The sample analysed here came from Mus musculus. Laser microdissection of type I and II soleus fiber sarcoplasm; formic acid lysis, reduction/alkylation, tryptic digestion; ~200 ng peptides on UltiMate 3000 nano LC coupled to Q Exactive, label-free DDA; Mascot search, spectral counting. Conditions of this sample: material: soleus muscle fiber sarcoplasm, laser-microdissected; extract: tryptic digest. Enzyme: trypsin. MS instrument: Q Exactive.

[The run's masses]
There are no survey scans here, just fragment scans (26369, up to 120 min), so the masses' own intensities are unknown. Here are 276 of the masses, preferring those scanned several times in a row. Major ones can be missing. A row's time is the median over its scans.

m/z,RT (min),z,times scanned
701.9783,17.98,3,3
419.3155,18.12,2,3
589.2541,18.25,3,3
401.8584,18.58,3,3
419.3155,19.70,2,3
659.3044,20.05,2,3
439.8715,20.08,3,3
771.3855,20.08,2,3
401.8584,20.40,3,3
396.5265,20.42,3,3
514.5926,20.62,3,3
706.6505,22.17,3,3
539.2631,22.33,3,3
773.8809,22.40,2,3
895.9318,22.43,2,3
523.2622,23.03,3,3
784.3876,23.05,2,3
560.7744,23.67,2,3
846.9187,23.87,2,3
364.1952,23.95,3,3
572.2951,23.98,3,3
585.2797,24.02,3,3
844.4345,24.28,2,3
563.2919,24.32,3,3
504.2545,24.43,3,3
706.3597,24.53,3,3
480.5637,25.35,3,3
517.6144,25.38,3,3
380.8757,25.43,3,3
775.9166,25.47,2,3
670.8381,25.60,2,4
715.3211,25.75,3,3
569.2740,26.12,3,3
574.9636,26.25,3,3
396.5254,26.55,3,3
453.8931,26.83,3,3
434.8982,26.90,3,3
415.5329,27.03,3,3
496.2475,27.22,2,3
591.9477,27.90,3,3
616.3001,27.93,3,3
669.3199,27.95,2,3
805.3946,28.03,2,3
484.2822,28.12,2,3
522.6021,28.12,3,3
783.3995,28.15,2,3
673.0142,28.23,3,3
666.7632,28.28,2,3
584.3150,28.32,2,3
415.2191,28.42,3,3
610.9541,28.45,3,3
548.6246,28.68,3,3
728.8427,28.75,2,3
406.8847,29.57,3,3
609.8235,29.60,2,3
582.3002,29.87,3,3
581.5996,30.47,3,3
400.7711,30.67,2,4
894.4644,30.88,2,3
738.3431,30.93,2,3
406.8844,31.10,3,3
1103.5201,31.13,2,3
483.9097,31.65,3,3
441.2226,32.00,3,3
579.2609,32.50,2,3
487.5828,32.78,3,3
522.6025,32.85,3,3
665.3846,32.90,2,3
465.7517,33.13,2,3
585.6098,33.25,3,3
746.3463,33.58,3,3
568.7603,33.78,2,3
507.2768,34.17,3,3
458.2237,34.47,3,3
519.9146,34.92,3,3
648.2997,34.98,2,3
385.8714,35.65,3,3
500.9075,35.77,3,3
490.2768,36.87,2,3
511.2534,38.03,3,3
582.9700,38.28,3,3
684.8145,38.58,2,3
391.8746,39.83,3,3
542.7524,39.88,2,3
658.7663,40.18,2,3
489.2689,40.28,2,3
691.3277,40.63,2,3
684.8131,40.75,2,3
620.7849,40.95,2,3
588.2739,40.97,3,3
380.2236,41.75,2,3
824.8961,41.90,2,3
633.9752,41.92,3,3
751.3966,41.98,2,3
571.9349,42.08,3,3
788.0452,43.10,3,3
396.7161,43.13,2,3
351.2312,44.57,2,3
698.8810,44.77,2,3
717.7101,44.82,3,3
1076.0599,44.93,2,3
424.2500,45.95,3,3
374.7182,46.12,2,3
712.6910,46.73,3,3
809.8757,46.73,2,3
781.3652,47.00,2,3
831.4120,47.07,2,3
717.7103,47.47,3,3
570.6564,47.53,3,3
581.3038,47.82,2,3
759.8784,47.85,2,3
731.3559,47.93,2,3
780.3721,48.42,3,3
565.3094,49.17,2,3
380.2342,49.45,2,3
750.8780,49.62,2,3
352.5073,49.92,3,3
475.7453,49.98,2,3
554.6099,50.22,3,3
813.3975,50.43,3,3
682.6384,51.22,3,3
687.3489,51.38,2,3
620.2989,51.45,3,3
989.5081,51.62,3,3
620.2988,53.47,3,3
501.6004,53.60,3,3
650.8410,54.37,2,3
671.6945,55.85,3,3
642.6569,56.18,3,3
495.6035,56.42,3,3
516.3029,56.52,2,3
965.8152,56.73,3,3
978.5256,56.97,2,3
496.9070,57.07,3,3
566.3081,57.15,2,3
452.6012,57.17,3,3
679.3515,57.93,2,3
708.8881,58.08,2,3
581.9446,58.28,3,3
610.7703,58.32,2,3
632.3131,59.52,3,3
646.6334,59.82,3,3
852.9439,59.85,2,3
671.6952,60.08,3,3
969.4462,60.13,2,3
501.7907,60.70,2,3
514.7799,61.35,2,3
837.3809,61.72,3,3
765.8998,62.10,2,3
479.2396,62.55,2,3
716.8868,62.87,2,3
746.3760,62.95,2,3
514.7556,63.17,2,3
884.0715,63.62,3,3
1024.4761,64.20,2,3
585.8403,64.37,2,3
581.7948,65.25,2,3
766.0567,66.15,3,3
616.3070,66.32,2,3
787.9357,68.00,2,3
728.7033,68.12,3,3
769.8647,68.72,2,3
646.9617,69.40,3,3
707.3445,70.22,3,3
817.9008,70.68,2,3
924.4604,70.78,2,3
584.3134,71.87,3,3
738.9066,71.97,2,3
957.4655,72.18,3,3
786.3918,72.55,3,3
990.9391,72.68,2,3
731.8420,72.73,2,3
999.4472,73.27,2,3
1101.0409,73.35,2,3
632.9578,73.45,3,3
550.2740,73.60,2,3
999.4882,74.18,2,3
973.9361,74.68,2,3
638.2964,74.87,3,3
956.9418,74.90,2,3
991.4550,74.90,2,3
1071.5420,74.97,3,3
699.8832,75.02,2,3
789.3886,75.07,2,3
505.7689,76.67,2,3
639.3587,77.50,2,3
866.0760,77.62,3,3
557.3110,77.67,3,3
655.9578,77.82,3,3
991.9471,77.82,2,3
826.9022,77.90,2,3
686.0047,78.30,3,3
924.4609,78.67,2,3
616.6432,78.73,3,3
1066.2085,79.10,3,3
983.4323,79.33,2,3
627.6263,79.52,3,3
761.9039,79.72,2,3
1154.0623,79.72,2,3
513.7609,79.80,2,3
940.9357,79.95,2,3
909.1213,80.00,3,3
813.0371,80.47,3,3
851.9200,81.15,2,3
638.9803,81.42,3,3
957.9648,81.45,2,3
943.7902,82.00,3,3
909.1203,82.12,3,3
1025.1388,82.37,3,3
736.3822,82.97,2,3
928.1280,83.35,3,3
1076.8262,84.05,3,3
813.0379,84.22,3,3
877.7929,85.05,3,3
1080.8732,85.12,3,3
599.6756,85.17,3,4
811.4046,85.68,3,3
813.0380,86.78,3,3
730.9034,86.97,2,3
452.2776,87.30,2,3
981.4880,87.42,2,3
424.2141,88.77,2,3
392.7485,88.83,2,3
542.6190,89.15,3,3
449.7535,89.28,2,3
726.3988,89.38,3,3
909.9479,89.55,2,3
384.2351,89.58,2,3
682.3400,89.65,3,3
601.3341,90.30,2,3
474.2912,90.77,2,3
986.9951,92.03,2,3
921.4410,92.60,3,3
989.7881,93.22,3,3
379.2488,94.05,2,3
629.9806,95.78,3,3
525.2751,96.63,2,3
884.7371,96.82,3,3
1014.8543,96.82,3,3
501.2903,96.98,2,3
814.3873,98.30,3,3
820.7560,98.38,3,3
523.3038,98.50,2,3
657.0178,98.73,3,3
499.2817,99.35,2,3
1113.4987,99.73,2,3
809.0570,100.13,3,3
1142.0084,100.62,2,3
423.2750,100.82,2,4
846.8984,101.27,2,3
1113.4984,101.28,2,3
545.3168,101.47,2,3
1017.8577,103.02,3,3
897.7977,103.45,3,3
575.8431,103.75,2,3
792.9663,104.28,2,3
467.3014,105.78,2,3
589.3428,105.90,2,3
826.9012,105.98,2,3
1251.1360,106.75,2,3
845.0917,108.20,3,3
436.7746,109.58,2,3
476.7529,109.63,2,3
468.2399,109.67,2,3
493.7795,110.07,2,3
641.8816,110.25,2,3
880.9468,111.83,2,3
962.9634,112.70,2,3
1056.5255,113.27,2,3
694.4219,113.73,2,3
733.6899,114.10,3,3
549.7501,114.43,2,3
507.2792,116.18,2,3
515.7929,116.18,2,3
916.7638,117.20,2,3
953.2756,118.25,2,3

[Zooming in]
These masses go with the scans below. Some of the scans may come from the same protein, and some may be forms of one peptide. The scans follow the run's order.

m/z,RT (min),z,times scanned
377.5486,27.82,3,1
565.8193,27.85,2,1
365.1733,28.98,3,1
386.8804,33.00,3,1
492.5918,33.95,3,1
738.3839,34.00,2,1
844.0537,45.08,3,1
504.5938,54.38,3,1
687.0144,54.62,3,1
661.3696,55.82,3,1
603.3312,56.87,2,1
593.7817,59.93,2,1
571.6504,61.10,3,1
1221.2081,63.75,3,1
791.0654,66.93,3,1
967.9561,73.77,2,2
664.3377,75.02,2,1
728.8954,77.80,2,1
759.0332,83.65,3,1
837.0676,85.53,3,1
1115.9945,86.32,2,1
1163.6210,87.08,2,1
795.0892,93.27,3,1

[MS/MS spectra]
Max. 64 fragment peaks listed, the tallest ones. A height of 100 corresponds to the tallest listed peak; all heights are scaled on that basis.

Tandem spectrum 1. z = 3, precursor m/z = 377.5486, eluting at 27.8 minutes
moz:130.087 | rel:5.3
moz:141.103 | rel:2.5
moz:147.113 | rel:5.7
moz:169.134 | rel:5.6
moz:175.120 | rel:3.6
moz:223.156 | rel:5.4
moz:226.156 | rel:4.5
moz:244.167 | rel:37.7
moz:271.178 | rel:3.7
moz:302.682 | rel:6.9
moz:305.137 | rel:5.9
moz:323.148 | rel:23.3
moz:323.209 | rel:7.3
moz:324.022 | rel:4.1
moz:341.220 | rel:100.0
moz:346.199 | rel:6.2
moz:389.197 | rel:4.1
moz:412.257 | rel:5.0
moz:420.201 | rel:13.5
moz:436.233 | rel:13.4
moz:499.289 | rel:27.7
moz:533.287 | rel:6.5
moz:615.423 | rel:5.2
Candidate sequences:
* GQHLPVSAPPK [99%]
From: Titin (Ttn, A2ASS6)
Annotated peaks: 147.113 (y1), 244.167 (y2), 341.220 (y3), 412.257 (y4), 499.289 (y5), 323.148 (b3), 436.233 (b4), 533.287 (b5), 130.087 (y1-NH3), 226.156 (y2-H2O), 323.209 (y3-H2O), 305.137 (b3-H2O)

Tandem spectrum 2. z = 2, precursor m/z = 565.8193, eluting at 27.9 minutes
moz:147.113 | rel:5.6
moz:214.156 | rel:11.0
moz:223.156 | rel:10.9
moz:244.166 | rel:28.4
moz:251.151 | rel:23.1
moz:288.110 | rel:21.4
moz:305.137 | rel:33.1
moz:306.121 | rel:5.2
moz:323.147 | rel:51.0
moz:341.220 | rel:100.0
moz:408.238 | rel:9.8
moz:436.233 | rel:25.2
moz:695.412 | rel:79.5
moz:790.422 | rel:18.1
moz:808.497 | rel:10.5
Same neutral mass as scan 1, at another charge and at about the same time. Shared peaks include scan 1's b3, b4, y1, y2 and y3.
Candidate sequences:
* GQHLPVSAPPK [99%]
From: Titin (Ttn, A2ASS6)
Annotated peaks: 147.113 (y1), 244.166 (y2), 341.220 (y3), 695.412 (y7), 808.497 (y8), 323.147 (b3), 436.233 (b4), 790.422 (b8), 305.137 (b3-H2O), 306.121 (b3-NH3), 408.238 (a4), 223.156 (int(HL-CO)), 251.151 (int(HL))

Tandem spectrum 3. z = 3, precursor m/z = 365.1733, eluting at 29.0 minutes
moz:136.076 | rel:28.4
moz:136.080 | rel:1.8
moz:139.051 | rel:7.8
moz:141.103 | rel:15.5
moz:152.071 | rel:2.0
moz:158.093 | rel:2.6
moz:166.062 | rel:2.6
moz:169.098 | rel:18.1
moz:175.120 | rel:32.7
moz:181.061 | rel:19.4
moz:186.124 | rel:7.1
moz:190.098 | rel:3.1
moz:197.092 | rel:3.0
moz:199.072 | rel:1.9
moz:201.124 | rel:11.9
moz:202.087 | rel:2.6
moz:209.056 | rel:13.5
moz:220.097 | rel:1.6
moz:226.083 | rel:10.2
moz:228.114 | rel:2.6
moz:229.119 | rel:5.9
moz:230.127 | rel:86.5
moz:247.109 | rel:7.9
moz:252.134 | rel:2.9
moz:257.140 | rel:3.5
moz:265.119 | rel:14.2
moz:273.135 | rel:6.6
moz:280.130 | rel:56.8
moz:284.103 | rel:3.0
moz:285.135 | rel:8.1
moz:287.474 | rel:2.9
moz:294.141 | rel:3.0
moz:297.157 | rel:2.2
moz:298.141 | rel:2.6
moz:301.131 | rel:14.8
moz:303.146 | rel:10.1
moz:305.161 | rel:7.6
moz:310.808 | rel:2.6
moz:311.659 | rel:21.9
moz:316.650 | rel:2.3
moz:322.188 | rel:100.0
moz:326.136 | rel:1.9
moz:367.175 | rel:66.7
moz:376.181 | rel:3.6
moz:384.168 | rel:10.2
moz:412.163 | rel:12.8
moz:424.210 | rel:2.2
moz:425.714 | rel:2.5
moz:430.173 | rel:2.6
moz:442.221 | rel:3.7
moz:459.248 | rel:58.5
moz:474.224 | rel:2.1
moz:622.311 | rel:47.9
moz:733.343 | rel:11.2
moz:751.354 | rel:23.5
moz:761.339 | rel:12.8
Candidate sequences:
* ENVEYHFR [99%]
From: Titin (Ttn, A2ASS6)
Annotated peaks: 175.120 (y1), 322.188 (y2), 459.248 (y3), 230.127 (y3^2+), 622.311 (y4), 311.659 (y4^2+), 751.354 (y5), 376.181 (y5^2+), 425.714 (y6^2+), 158.093 (y1-NH3), 305.161 (y2-NH3), 442.221 (y3-NH3), 303.146 (y4-NH3^2+), 733.343 (y5-H2O), 367.175 (y5-H2O^2+), 474.224 (y7-NH3^2+), 226.083 (b2-H2O), 326.136 (b3-NH3), 201.124 (int(VE-CO)), 229.119 (int(VE)), 257.140 (int(HF-CO)), 273.135 (int(YH-CO)), 285.135 (int(HF)), 301.131 (int(YH)), 412.163 (int(EYH-H2O)), 430.173 (int(EYH)), 136.076 (immonium Y)

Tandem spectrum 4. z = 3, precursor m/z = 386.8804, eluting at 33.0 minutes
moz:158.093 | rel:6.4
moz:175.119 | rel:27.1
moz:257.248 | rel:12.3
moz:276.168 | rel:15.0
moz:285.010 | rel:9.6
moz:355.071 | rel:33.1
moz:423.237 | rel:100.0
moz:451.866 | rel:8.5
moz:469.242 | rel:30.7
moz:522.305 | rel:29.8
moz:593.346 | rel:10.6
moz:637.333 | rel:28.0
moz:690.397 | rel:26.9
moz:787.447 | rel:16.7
Candidate sequences:
* GDAKPPAVFTR [99%]
From: Mast cell protease 4 (Mcpt4, Q3UN88)
Annotated peaks: 175.119 (y1), 276.168 (y2), 423.237 (y3), 522.305 (y4), 593.346 (y5), 690.397 (y6), 787.447 (y7), 469.242 (b5), 637.333 (b7), 158.093 (y1-NH3)

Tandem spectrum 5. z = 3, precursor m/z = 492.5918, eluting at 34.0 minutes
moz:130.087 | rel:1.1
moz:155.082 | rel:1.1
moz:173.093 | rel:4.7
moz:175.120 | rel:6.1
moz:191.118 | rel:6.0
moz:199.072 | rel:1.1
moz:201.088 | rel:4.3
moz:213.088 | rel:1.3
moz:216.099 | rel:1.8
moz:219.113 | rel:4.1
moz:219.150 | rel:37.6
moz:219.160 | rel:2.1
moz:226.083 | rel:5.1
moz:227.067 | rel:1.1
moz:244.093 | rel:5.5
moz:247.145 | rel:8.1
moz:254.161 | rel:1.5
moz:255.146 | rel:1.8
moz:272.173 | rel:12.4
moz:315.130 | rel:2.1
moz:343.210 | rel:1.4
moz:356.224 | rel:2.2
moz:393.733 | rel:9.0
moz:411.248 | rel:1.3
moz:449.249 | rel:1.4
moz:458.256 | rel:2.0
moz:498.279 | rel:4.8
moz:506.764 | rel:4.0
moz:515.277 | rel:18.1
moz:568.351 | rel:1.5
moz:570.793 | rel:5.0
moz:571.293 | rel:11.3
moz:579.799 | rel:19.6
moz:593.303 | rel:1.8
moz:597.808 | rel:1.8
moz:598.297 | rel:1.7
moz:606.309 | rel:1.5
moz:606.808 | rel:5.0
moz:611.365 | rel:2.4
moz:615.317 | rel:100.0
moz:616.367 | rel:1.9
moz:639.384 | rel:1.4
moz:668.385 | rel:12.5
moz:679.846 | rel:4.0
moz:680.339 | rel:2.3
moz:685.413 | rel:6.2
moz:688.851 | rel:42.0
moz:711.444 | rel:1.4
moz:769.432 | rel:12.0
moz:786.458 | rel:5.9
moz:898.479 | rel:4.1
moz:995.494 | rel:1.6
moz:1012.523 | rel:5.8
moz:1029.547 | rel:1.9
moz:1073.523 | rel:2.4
Candidate sequences:
* VFAENETGLSRPR [99%]
From: Titin (Ttn, A2ASS6)
Annotated peaks: 175.120 (y1), 272.173 (y2), 685.413 (y6), 343.210 (y6^2+), 786.458 (y7), 393.733 (y7^2+), 458.256 (y8^2+), 1029.547 (y9), 515.277 (y9^2+), 579.799 (y10^2+), 615.317 (y11^2+), 688.851 (y12^2+), 247.145 (b2), 254.161 (y2-H2O), 255.146 (y2-NH3), 411.248 (y3-NH3), 498.279 (y4-NH3), 611.365 (y5-NH3), 668.385 (y6-NH3), 769.432 (y7-NH3), 898.479 (y8-NH3), 449.249 (y8-H2O^2+), 1012.523 (y9-NH3), 506.764 (y9-NH3^2+), 570.793 (y10-H2O^2+), 606.309 (y11-H2O^2+), 606.808 (y11-NH3^2+), 679.846 (y12-H2O^2+), 680.339 (y12-NH3^2+), 219.150 (a2), 173.093 (int(AE-CO)), 191.118 (int(FA-CO)), 201.088 (int(AE)), 216.099 (int(EN-CO)), 219.113 (int(FA)), 226.083 (int(EN-H2O)), 244.093 (int(EN)), 315.130 (int(AEN))

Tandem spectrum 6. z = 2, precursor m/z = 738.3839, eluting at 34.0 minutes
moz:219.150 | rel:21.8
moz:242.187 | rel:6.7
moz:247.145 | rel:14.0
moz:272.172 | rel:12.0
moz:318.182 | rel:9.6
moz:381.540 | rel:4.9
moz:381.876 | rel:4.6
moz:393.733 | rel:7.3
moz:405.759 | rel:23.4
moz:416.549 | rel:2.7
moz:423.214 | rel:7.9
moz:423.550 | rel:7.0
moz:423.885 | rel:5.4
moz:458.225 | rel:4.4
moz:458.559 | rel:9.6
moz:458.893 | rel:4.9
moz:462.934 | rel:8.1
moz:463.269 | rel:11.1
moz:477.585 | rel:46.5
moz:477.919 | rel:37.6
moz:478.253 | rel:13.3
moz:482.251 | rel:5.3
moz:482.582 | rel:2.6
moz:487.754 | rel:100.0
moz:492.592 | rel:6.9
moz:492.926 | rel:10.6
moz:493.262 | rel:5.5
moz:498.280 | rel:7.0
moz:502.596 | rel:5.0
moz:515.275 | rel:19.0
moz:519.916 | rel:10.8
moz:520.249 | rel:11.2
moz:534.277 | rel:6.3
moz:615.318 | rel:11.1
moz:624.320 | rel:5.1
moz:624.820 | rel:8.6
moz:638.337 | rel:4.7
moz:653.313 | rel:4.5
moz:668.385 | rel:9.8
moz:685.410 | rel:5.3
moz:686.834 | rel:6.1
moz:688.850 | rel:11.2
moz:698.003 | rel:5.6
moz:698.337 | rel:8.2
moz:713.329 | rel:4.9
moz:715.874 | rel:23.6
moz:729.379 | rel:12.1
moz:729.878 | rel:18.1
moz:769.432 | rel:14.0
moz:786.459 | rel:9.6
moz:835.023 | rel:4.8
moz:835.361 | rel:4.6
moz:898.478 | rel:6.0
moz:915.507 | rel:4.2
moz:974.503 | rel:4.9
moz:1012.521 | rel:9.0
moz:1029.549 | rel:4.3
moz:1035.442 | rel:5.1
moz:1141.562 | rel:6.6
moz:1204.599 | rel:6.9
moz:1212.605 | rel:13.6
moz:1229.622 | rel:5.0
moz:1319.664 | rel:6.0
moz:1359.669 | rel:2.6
The same neutral mass as scan 5, in a different charge state and at about the same time. Recurring here: scan 5's y2, y6, y7, y7^2+, y9, y9^2+, y11^2+ and y12^2+.
Candidate sequences:
* VFAENETGLSRPR [99%]
From: Titin (Ttn, A2ASS6)
Annotated peaks: 272.172 (y2), 685.410 (y6), 786.459 (y7), 393.733 (y7^2+), 915.507 (y8), 1029.549 (y9), 515.275 (y9^2+), 1229.622 (y11), 615.318 (y11^2+), 688.850 (y12^2+), 247.145 (b2), 318.182 (b3), 1204.599 (b11), 498.280 (y4-NH3), 668.385 (y6-NH3), 769.432 (y7-NH3), 898.478 (y8-NH3), 1012.521 (y9-NH3), 1141.562 (y10-NH3), 1212.605 (y11-NH3), 1359.669 (y12-NH3), 219.150 (a2), 729.379 (parent-H2O^2+), 729.878 (parent-NH3^2+)

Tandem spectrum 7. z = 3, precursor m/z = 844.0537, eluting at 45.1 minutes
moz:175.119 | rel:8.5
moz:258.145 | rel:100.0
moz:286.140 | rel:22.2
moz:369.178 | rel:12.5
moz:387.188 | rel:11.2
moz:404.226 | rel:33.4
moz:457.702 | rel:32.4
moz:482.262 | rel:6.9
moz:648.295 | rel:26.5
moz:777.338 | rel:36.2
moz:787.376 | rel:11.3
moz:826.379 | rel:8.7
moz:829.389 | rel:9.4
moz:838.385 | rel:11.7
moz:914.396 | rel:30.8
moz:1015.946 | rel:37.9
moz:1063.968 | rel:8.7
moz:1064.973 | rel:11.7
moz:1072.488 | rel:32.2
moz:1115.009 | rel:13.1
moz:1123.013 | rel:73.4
Candidate sequences:
* [+57.0215]-DLTLSTRPEEGC[+57.0215]SLHEEDTQR [40%]
* none of these [60%]
From: Telethonin (Tcap, O70548), if the peptide is right
Annotated peaks: 175.119 (y1), 404.226 (y3), 648.295 (y5), 777.338 (y6), 914.396 (y7), 457.702 (y7^2+), 1015.946 (y17^2+), 1072.488 (y18^2+), 1123.013 (y19^2+), 286.140 (b2), 387.188 (b3), 1063.968 (b18^2+), 369.178 (b3-H2O), 482.262 (b4-H2O), 258.145 (a2), 838.385 (parent-NH3^3+)

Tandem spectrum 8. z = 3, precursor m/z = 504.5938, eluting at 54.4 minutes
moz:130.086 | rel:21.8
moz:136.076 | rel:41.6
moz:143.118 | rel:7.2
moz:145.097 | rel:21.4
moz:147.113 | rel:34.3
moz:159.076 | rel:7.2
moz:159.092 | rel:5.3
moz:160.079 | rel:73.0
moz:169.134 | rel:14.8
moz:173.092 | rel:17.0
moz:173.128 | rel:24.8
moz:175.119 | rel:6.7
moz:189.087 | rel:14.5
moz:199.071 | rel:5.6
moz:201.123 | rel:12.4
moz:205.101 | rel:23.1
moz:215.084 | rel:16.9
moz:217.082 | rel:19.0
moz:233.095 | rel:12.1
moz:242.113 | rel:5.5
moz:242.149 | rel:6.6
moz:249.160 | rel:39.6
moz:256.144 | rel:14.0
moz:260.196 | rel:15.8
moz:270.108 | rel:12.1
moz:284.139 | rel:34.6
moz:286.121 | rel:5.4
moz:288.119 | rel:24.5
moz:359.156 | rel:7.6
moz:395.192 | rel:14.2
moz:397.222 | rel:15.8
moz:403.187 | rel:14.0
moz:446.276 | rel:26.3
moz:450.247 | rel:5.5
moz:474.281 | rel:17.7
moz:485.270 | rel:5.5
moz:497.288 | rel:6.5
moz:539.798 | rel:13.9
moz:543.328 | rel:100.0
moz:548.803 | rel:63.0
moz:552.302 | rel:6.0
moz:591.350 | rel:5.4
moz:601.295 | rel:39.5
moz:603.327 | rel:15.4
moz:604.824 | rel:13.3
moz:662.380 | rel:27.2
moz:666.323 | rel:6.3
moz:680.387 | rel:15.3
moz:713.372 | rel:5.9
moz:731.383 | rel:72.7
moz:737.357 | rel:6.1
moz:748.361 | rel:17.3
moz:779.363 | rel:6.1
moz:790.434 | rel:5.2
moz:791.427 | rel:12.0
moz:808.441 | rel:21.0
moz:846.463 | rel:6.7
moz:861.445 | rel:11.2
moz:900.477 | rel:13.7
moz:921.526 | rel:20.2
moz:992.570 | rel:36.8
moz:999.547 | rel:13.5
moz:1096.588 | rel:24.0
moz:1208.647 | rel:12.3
Candidate sequences:
* MTASEALQHPWLK [99%]
From: Titin (Ttn, A2ASS6)
Annotated peaks: 147.113 (y1), 260.196 (y2), 446.276 (y3), 543.328 (y4), 680.387 (y5), 808.441 (y6), 921.526 (y7), 992.570 (y8), 1208.647 (y10), 604.824 (y10^2+), 233.095 (b2), 130.086 (y1-NH3), 552.302 (y9-H2O^2+), 215.084 (b2-H2O), 286.121 (b3-H2O), 205.101 (a2), 270.108 (int(ASE-H2O)), 288.119 (int(ASE)), 359.156 (int(ASEA)), 397.222 (int(PWL)), 450.247 (int(ALQH)), 159.092 (immonium W)

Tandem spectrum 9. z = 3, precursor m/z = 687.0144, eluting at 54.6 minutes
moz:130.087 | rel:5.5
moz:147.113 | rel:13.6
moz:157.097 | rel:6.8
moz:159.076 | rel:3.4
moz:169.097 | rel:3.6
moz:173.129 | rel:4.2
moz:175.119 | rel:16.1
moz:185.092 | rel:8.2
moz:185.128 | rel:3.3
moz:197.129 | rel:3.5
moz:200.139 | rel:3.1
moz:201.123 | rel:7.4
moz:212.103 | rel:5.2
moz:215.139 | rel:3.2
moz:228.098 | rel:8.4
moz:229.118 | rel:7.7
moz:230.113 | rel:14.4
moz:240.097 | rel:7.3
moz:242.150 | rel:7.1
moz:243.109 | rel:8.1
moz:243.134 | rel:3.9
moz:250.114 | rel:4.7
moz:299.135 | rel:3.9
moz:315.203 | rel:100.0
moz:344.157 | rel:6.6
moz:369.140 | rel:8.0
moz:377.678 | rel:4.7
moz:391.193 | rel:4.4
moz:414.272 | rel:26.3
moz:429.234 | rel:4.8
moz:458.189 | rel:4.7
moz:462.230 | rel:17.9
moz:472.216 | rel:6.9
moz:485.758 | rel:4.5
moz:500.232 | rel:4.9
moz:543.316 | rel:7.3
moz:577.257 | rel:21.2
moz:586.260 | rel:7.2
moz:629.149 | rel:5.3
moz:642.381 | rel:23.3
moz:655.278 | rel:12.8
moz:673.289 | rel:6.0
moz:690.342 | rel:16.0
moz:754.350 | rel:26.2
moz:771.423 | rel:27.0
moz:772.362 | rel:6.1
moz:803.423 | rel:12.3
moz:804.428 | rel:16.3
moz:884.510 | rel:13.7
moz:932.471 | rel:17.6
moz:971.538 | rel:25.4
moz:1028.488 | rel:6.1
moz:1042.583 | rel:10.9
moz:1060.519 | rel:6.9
Candidate sequences:
* [+57.0215]-ATNQGGSVSGTASLEVEVPAK [70%]
* none of these [30%]
From: Titin (Ttn, A2ASS6), if the peptide is right
Annotated peaks: 147.113 (y1), 315.203 (y3), 414.272 (y4), 543.316 (y5), 642.381 (y6), 771.423 (y7), 884.510 (y8), 971.538 (y9), 1042.583 (y10), 230.113 (b2), 344.157 (b3), 472.216 (b4), 586.260 (b6), 673.289 (b7), 772.362 (b8), 130.087 (y1-NH3), 200.139 (y2-H2O), 201.123 (y2-NH3), 212.103 (b2-H2O), 655.278 (b7-H2O), 754.350 (b8-H2O), 159.076 (int(GT)), 169.097 (int(PA)), 197.129 (int(VP)), 215.139 (int(LE-CO)), 229.118 (int(EV)), 243.109 (int(NQ)), 243.134 (int(LE)), 429.234 (int(SLEV))

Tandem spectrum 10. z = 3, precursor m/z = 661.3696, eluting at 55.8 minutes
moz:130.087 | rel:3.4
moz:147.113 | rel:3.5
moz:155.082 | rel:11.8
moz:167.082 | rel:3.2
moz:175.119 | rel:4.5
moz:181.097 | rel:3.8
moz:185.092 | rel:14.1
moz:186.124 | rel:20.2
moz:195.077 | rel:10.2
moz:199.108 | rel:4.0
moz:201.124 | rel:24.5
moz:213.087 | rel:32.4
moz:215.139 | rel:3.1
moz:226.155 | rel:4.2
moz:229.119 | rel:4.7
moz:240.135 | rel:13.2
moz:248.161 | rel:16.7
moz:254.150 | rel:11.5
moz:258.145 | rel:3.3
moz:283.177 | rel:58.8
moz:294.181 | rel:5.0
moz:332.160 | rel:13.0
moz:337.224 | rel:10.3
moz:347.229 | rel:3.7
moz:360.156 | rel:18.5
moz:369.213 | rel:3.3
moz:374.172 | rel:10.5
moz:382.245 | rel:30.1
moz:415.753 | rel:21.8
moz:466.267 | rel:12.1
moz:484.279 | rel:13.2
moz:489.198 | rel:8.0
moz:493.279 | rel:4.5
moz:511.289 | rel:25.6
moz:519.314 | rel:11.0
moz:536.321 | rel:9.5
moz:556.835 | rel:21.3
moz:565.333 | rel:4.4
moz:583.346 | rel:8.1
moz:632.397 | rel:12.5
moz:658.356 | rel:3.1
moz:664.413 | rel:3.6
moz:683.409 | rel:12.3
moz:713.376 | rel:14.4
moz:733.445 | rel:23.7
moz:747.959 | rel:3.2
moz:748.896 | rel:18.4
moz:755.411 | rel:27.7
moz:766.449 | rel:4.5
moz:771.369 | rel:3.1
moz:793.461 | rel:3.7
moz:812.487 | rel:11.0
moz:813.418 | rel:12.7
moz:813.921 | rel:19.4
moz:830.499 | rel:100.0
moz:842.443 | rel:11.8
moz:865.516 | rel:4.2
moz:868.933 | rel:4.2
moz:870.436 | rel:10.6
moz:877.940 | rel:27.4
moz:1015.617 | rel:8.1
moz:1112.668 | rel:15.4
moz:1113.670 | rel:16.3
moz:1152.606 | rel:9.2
Candidate sequences:
* [+27.9949]-SPFEKPGVPGKPTITAVTK [85%]
* none of these [15%]
From: Titin (Ttn, A2ASS6)
Annotated peaks: 147.113 (y1), 248.161 (y2), 347.229 (y3), 519.314 (y5), 632.397 (y6), 733.445 (y7), 830.499 (y8), 415.753 (y8^2+), 1015.617 (y10), 1112.668 (y11), 556.835 (y11^2+), 683.409 (y14^2+), 213.087 (b2), 360.156 (b3), 489.198 (b4), 771.369 (b7), 870.436 (b8), 1152.606 (b11), 130.087 (y1-NH3), 201.124 (y4-NH3^2+), 812.487 (y8-H2O), 195.077 (b2-H2O), 185.092 (a2), 332.160 (a3), 842.443 (a8), 155.082 (int(PG)), 181.097 (int(PT-H2O)), 186.124 (int(GK)), 199.108 (int(PT)), 215.139 (int(TI)), 226.155 (int(KP)), 240.135 (int(EK-H2O)), 254.150 (int(PGV)), 258.145 (int(EK)), 283.177 (int(KPG)), 374.172 (int(PFE)), 382.245 (int(KPGV)), 484.279 (int(PTITA)), 536.321 (int(PGVPGK)), 583.346 (int(PTITAV)), 1113.670 (y11 isotope)

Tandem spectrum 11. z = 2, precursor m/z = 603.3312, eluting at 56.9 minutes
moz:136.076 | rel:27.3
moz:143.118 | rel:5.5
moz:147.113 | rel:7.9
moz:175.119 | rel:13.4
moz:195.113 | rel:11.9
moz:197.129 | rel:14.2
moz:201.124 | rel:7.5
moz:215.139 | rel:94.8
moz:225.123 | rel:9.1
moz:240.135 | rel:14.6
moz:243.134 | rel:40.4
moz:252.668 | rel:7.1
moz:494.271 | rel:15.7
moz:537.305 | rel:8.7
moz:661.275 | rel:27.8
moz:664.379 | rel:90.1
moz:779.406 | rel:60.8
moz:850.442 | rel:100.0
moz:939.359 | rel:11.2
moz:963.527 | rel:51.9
Candidate sequences:
* EIIADGLK[+27.9949]YR [90%]
From: Titin (Ttn, A2ASS6)
Annotated peaks: 175.119 (y1), 494.271 (y3), 664.379 (y5), 779.406 (y6), 850.442 (y7), 963.527 (y8), 243.134 (b2), 225.123 (b2-H2O), 215.139 (a2), 136.076 (immonium Y)

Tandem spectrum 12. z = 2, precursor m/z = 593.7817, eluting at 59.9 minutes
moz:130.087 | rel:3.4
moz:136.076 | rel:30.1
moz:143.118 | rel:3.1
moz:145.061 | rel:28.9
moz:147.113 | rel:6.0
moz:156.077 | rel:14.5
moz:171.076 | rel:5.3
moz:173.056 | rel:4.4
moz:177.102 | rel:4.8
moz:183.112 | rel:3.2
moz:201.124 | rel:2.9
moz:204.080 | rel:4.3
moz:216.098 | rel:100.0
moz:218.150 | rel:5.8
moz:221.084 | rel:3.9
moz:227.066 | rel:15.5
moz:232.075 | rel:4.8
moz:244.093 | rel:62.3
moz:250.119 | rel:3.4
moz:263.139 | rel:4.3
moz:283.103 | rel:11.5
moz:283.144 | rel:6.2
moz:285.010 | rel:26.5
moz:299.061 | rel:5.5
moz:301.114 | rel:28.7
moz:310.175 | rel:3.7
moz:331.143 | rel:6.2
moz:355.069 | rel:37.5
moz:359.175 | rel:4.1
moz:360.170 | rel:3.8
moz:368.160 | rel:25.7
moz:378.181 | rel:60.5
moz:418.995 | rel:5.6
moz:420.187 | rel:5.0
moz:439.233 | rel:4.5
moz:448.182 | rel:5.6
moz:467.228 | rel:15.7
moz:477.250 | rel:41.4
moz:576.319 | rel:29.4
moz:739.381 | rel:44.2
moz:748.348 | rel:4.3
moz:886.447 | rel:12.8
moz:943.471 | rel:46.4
Candidate sequences:
* [+57.0215]-DAGFYVVC[+57.0215]AK [75%]
* D[+57.0215]AGFYVVC[+57.0215]AK [15%]
Same sequence; the site is what is uncertain.
From: Titin (Ttn, A2ASS6)
Annotated peaks (first sequence): 147.113 (y1), 218.150 (y2), 378.181 (y3), 477.250 (y4), 576.319 (y5), 739.381 (y6), 886.447 (y7), 943.471 (y8), 173.056 (b1), 244.093 (b2), 301.114 (b3), 448.182 (b4), 130.087 (y1-NH3), 201.124 (y2-NH3), 360.170 (y3-H2O), 283.103 (b3-H2O), 145.061 (a1), 216.098 (a2), 420.187 (a4), 204.080 (int(C[+57.0215]A-CO)), 232.075 (int(C[+57.0215]A)), 263.139 (int(YV)), 331.143 (int(VC[+57.0215]A)), 359.175 (int(VVC[+57.0215])), 368.160 (int(GFY)), 467.228 (int(GFYV)), 136.076 (immonium Y)

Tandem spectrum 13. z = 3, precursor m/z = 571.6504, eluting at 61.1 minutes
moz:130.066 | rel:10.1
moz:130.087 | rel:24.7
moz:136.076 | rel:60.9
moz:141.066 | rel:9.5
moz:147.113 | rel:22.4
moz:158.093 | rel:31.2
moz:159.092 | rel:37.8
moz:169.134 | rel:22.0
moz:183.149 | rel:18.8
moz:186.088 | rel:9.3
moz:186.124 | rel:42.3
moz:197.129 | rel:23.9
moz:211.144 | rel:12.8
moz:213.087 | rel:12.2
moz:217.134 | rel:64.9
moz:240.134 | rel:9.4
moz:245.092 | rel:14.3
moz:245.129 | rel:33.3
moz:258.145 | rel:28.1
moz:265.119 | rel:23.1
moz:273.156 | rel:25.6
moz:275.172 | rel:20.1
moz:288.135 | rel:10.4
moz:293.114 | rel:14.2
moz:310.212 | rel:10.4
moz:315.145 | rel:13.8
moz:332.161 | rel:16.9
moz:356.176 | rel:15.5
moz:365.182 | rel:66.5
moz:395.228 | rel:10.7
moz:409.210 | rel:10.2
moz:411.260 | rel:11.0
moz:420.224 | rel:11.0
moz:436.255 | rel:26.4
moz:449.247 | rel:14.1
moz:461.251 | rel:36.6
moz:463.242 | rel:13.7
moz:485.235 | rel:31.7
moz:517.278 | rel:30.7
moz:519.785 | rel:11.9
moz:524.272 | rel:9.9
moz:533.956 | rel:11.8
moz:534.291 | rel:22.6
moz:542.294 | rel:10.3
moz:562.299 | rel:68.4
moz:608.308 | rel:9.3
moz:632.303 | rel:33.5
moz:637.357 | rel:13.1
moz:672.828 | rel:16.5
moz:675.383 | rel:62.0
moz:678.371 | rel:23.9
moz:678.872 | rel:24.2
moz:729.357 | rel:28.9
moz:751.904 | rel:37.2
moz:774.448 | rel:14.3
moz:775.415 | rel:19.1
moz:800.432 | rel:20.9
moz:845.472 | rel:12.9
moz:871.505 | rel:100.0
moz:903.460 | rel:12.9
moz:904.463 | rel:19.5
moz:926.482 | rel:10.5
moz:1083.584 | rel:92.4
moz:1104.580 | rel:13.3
Candidate sequences:
* IPFSGKPDPVITWQK [99%]
From: Titin (Ttn, A2ASS6)
Annotated peaks: 147.113 (y1), 275.172 (y2), 461.251 (y3), 562.299 (y4), 675.383 (y5), 774.448 (y6), 871.505 (y7), 436.255 (y7^2+), 1083.584 (y9), 542.294 (y9^2+), 678.371 (y12^2+), 751.904 (y13^2+), 800.432 (y14^2+), 533.956 (y14^3+), 211.144 (b2), 519.785 (b10^2+), 130.087 (y1-NH3), 258.145 (y2-NH3), 183.149 (a2), 169.134 (int(PV-CO)), 186.124 (int(GK)), 197.129 (int(PV)), 213.087 (int(PD)), 217.134 (int(PF-CO)), 245.129 (int(PF)), 273.156 (int(SGK)), 288.135 (int(TW)), 310.212 (int(PVI)), 315.145 (int(WQ)), 332.161 (int(PFS)), 409.210 (int(PDPV)), 411.260 (int(PVIT)), 420.224 (int(FSGK)), 517.278 (int(PFSGK)), 159.092 (immonium W), 534.291 (y14^3+ isotope), 678.872 (y12^2+ isotope)
Looks chimeric with: NAYEESLEHLETFK, charge 3, m/z 570.61; its peaks: 186.088 (b2), 395.228 (y3), 524.272 (y4), 637.357 (y5), 903.460 (y7)

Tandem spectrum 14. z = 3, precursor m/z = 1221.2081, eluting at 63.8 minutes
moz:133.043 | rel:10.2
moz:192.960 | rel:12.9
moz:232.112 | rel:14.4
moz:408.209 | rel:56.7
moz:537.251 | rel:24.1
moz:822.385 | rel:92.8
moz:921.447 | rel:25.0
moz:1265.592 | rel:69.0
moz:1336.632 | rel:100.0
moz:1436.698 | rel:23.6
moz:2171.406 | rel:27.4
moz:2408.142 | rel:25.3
Candidate sequences:
* THTLTVM[+15.9949]TDEQEDEGVYTC[+57.0215]VATNEVGEVESSSK [60%]
* none of these [40%]
From: Titin (Ttn, A2ASS6), if the peptide is right
Annotated peaks: 408.209 (y4), 537.251 (y5), 822.385 (y8), 921.447 (y9), 1265.592 (y12), 1336.632 (y13), 133.043 (immonium C(cam))

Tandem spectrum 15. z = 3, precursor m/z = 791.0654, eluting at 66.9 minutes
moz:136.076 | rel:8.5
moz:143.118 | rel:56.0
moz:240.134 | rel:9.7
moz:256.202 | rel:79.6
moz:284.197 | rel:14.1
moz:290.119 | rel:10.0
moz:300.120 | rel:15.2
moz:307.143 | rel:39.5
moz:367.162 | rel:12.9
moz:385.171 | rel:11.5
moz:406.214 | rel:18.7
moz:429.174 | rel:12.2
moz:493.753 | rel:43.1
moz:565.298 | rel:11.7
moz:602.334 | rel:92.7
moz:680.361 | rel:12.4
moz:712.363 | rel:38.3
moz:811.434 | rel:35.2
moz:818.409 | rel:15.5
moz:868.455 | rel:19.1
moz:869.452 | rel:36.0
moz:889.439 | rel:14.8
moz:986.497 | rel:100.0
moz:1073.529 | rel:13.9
Candidate sequences:
* [+57.0215]-IIAQNDVGLSETSPASEPVVC[+57.0215]K [70%]
* none of these [30%]
From: Titin (Ttn, A2ASS6), if the peptide is right
Annotated peaks: 307.143 (y2), 406.214 (y3), 602.334 (y5), 818.409 (y7), 889.439 (y8), 986.497 (y9), 493.753 (y9^2+), 1073.529 (y10), 284.197 (b2), 712.363 (b6), 811.434 (b7), 868.455 (b8), 290.119 (y2-NH3), 143.118 (a1), 256.202 (a2), 385.171 (int(PASE)), 429.174 (int(AQND))

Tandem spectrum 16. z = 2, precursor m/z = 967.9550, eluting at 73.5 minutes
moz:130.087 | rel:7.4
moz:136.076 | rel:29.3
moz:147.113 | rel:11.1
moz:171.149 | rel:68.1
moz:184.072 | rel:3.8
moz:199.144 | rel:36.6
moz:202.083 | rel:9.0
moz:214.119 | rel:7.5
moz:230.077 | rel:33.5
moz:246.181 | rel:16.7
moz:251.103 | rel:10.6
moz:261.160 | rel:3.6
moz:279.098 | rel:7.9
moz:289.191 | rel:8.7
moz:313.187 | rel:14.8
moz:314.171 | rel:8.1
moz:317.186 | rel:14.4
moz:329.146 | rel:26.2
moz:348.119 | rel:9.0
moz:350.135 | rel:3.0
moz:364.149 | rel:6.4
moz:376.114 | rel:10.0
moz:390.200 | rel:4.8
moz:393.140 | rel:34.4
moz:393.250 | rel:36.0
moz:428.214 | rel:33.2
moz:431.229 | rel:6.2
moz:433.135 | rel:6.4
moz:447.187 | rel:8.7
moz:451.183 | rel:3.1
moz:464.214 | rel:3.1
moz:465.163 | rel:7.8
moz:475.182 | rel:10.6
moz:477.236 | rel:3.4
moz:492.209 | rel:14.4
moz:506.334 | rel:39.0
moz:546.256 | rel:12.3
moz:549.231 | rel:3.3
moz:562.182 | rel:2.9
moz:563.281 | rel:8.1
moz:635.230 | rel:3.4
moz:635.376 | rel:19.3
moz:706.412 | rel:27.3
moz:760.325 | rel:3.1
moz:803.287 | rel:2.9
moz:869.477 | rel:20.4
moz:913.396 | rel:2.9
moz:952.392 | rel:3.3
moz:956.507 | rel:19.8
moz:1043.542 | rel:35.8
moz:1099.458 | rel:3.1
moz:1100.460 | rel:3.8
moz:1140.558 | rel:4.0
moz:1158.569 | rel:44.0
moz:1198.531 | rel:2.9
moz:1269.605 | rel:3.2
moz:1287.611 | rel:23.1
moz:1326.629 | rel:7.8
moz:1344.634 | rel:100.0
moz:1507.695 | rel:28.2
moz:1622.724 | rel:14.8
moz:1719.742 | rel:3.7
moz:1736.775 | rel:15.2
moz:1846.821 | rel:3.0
Candidate sequences:
* VVNDYGEDSSYAELFVK [99%]
From: Titin (Ttn, A2ASS6)
Annotated peaks: 147.113 (y1), 246.181 (y2), 393.250 (y3), 506.334 (y4), 635.376 (y5), 706.412 (y6), 869.477 (y7), 956.507 (y8), 1043.542 (y9), 1158.569 (y10), 1287.611 (y11), 1344.634 (y12), 1507.695 (y13), 1622.724 (y14), 1736.775 (y15), 199.144 (b2), 313.187 (b3), 428.214 (b4), 130.087 (y1-NH3), 1140.558 (y10-H2O), 1269.605 (y11-H2O), 1326.629 (y12-H2O), 1719.742 (y15-NH3), 171.149 (a2), 202.083 (int(ND-CO)), 214.119 (int(VN)), 230.077 (int(ND)), 251.103 (int(SY)), 261.160 (int(LF)), 279.098 (int(DY)), 314.171 (int(AEL)), 329.146 (int(VND)), 350.135 (int(YGE)), 364.149 (int(YAE)), 390.200 (int(ELF)), 393.140 (int(NDY)), 451.183 (int(SYAE)), 465.163 (int(DYGE)), 477.236 (int(YAEL)), 492.209 (int(VNDY)), 136.076 (immonium Y)

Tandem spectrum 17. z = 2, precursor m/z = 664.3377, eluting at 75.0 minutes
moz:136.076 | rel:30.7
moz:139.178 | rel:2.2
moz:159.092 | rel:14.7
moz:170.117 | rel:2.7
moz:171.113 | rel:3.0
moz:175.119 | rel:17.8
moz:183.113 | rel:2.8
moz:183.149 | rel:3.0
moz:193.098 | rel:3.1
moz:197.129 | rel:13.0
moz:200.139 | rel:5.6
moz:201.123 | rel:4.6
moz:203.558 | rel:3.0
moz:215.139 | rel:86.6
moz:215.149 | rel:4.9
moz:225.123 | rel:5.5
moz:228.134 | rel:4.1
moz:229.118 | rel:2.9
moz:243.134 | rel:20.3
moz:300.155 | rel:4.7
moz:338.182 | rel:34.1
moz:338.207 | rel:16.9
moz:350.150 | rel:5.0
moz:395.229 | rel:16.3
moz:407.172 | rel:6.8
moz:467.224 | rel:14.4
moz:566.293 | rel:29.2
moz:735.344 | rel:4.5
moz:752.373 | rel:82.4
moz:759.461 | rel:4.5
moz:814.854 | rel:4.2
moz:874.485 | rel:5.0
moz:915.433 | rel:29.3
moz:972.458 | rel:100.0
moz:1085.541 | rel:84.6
Candidate sequences:
* EILGYWVEYR [99%]
From: Titin (Ttn, A2ASS6)
Annotated peaks: 175.119 (y1), 338.182 (y2), 467.224 (y3), 566.293 (y4), 752.373 (y5), 915.433 (y6), 972.458 (y7), 1085.541 (y8), 243.134 (b2), 735.344 (y5-NH3), 225.123 (b2-H2O), 338.207 (b3-H2O), 395.229 (b4-H2O), 215.139 (a2), 171.113 (int(LG)), 201.123 (int(VE-CO)), 229.118 (int(VE)), 350.150 (int(YW)), 407.172 (int(GYW)), 136.076 (immonium Y), 159.092 (immonium W)

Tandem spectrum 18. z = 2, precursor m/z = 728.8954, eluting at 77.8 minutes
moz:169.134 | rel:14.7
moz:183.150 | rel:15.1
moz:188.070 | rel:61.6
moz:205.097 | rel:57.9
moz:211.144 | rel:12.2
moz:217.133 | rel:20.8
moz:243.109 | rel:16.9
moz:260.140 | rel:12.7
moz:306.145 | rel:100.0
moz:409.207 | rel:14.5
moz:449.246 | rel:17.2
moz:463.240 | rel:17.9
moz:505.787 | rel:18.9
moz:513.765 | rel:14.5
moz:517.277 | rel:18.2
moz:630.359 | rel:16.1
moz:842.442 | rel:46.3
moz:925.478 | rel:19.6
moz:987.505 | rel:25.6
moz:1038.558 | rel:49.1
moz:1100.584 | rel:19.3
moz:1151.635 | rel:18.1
Relative to scan 13, this peptide measures about 256.15 Da lighter. Shared peaks include scan 13's b2. Shifted by that mass: that scan's y3 to 205.097 (y1 here), y4 to 306.145 (y2 here).
Candidate sequences:
* IPFSGKPDPVITW [99%]
From: Titin (Ttn, A2ASS6)
Annotated peaks: 205.097 (y1), 306.145 (y2), 211.144 (b2), 630.359 (b6), 842.442 (b8), 1038.558 (b10), 1151.635 (b11), 183.150 (a2), 409.207 (int(PDPV)), 517.277 (int(PFSGK))

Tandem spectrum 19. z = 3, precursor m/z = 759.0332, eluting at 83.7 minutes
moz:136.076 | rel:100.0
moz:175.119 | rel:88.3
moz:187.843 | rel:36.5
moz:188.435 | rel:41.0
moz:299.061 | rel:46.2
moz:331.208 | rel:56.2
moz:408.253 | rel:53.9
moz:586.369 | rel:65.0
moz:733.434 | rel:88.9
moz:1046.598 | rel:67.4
Candidate sequences:
* VVNDYGEDSSYAELFVK[+27.9949]GVR [40%]
* none of these [60%]
From: Titin (Ttn, A2ASS6), if the peptide is right
Annotated peaks: 175.119 (y1), 331.208 (y3), 586.369 (y5), 733.434 (y6), 1046.598 (y9), 136.076 (immonium Y)

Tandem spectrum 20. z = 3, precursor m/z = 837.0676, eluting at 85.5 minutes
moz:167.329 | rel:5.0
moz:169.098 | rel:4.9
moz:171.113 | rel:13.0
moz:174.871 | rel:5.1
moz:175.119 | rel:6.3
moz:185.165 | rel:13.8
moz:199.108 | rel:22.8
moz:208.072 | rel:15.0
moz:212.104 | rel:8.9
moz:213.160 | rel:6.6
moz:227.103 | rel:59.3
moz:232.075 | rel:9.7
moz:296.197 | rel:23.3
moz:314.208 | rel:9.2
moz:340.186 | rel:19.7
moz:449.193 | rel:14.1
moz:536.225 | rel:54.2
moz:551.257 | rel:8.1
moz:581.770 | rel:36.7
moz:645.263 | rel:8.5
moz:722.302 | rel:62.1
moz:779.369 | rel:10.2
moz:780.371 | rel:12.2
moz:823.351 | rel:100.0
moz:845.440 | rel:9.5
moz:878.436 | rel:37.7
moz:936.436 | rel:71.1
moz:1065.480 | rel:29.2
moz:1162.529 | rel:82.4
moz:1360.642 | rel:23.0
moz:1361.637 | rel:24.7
Candidate sequences:
* VLTVAC[+57.0215]AFTGEPTPEITWSC[+57.0215]GGR [99%]
From: Titin (Ttn, A2ASS6)
Annotated peaks: 175.119 (y1), 449.193 (y4), 536.225 (y5), 722.302 (y6), 823.351 (y7), 936.436 (y8), 1065.480 (y9), 1162.529 (y10), 581.770 (y10^2+), 1360.642 (y12), 213.160 (b2), 314.208 (b3), 296.197 (b3-H2O), 185.165 (a2), 171.113 (int(VA)), 199.108 (int(PT)), 227.103 (int(EP)), 232.075 (int(AC[+57.0215])), 340.186 (int(PEI)), 1361.637 (y12 isotope)

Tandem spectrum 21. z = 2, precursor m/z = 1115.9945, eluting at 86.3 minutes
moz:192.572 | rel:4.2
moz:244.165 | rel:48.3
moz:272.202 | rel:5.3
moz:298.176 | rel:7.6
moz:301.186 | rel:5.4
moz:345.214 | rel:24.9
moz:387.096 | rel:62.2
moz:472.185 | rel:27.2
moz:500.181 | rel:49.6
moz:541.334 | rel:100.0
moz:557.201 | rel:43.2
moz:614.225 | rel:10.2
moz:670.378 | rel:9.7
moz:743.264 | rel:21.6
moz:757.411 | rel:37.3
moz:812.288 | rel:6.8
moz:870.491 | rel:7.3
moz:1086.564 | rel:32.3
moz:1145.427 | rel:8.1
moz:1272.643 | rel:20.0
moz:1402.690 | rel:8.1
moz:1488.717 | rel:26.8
Candidate sequences:
* C[+57.0215]EN[-17.0265]LGGESEWSEISEPVTPK [75%]
* none of these [25%]
From: Titin (Ttn, A2ASS6), if the peptide is right
Annotated peaks: 244.165 (y2), 345.214 (y3), 541.334 (y5), 670.378 (y6), 757.411 (y7), 870.491 (y8), 1086.564 (y10), 1272.643 (y11), 1488.717 (y13), 387.096 (b3), 500.181 (b4), 557.201 (b5), 614.225 (b6), 743.264 (b7), 1145.427 (b10), 812.288 (b8-H2O), 472.185 (a4), 298.176 (int(PVT))

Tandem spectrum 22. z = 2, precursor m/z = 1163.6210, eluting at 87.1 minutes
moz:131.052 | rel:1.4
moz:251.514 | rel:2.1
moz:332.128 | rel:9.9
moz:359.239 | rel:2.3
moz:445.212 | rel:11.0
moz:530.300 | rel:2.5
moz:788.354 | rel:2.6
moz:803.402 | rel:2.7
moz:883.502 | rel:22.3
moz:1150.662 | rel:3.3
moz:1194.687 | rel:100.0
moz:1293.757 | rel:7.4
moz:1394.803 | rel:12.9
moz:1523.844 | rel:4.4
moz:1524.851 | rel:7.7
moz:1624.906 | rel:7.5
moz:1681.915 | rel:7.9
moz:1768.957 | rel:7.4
Candidate sequences:
* MAEILSGTETVPLTPVAQEALR [99%]
From: Titin (Ttn, A2ASS6)
Annotated peaks: 359.239 (y3), 883.502 (y8), 1194.687 (y11), 1293.757 (y12), 1394.803 (y13), 1523.844 (y14), 1624.906 (y15), 1681.915 (y16), 1768.957 (y17), 332.128 (b3), 445.212 (b4), 803.402 (b8), 1524.851 (y14 isotope)

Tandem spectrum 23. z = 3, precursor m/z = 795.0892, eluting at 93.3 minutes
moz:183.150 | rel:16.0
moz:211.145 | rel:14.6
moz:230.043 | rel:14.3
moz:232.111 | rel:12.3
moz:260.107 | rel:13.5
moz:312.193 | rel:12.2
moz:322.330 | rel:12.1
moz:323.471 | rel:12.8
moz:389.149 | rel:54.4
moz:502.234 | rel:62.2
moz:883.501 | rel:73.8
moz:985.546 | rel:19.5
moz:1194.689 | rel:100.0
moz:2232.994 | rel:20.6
Candidate sequences:
* [+57.0215]-MAEILSGTETVPLTPVAQEALR [40%]
* none of these [60%]
From: Titin (Ttn, A2ASS6), if the peptide is right
Annotated peaks: 883.501 (y8), 1194.689 (y11), 260.107 (b2), 389.149 (b3), 502.234 (b4), 232.111 (a2), 183.150 (int(PL-CO)), 211.145 (int(PL)), 312.193 (int(PLT))

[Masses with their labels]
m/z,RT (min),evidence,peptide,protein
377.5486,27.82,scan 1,GQHLPVSAPPK,Ttn
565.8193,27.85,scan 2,GQHLPVSAPPK,Ttn
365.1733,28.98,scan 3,ENVEYHFR,Ttn
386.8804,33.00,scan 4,GDAKPPAVFTR,Mcpt4
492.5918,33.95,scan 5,VFAENETGLSRPR,Ttn
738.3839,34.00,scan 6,VFAENETGLSRPR,Ttn
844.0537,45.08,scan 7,[+57.0215]-DLTLSTRPEEGC[+57.0215]SLHEEDTQR (only a guess),"Tcap, if the peptide is right"
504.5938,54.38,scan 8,MTASEALQHPWLK,Ttn
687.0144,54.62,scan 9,[+57.0215]-ATNQGGSVSGTASLEVEVPAK (uncertain),"Ttn, if the peptide is right"
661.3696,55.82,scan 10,[+27.9949]-SPFEKPGVPGKPTITAVTK,Ttn
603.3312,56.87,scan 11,EIIADGLK[+27.9949]YR,Ttn
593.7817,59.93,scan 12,[+57.0215]-DAGFYVVC[+57.0215]AK (site uncertain),Ttn
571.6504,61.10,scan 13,IPFSGKPDPVITWQK,Ttn
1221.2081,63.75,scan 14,THTLTVM[+15.9949]TDEQEDEGVYTC[+57.0215]VATNEVGEVESSSK (uncertain),"Ttn, if the peptide is right"
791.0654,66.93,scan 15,[+57.0215]-IIAQNDVGLSETSPASEPVVC[+57.0215]K (uncertain),"Ttn, if the peptide is right"
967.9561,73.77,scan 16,VVNDYGEDSSYAELFVK,Ttn
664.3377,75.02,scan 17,EILGYWVEYR,Ttn
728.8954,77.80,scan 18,IPFSGKPDPVITW,Ttn
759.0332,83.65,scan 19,VVNDYGEDSSYAELFVK[+27.9949]GVR (only a guess),"Ttn, if the peptide is right"
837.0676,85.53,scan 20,VLTVAC[+57.0215]AFTGEPTPEITWSC[+57.0215]GGR,Ttn
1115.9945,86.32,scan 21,C[+57.0215]EN[-17.0265]LGGESEWSEISEPVTPK (uncertain),"Ttn, if the peptide is right"
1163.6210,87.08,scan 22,MAEILSGTETVPLTPVAQEALR,Ttn
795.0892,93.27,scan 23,[+57.0215]-MAEILSGTETVPLTPVAQEALR (only a guess),"Ttn, if the peptide is right"

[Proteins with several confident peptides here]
- Scans 1, 2, 3, 5, 6, 8, 10, 11, 12, 13, 16, 17, 18, 20 and 22: 13 peptides of Titin (Ttn, A2ASS6). These scans cover residues 32083-32090, 32250-32259, 32294-32306, 32609-32627, 32756-32765, 32838-32852, 32884-32893, 33283-33295, 33432-33448, 33703-33724, 34498-34508 and 35134-35156 of its 35213 residues. Scans 9, 14, 15, 19, 21 and 23 may belong here too.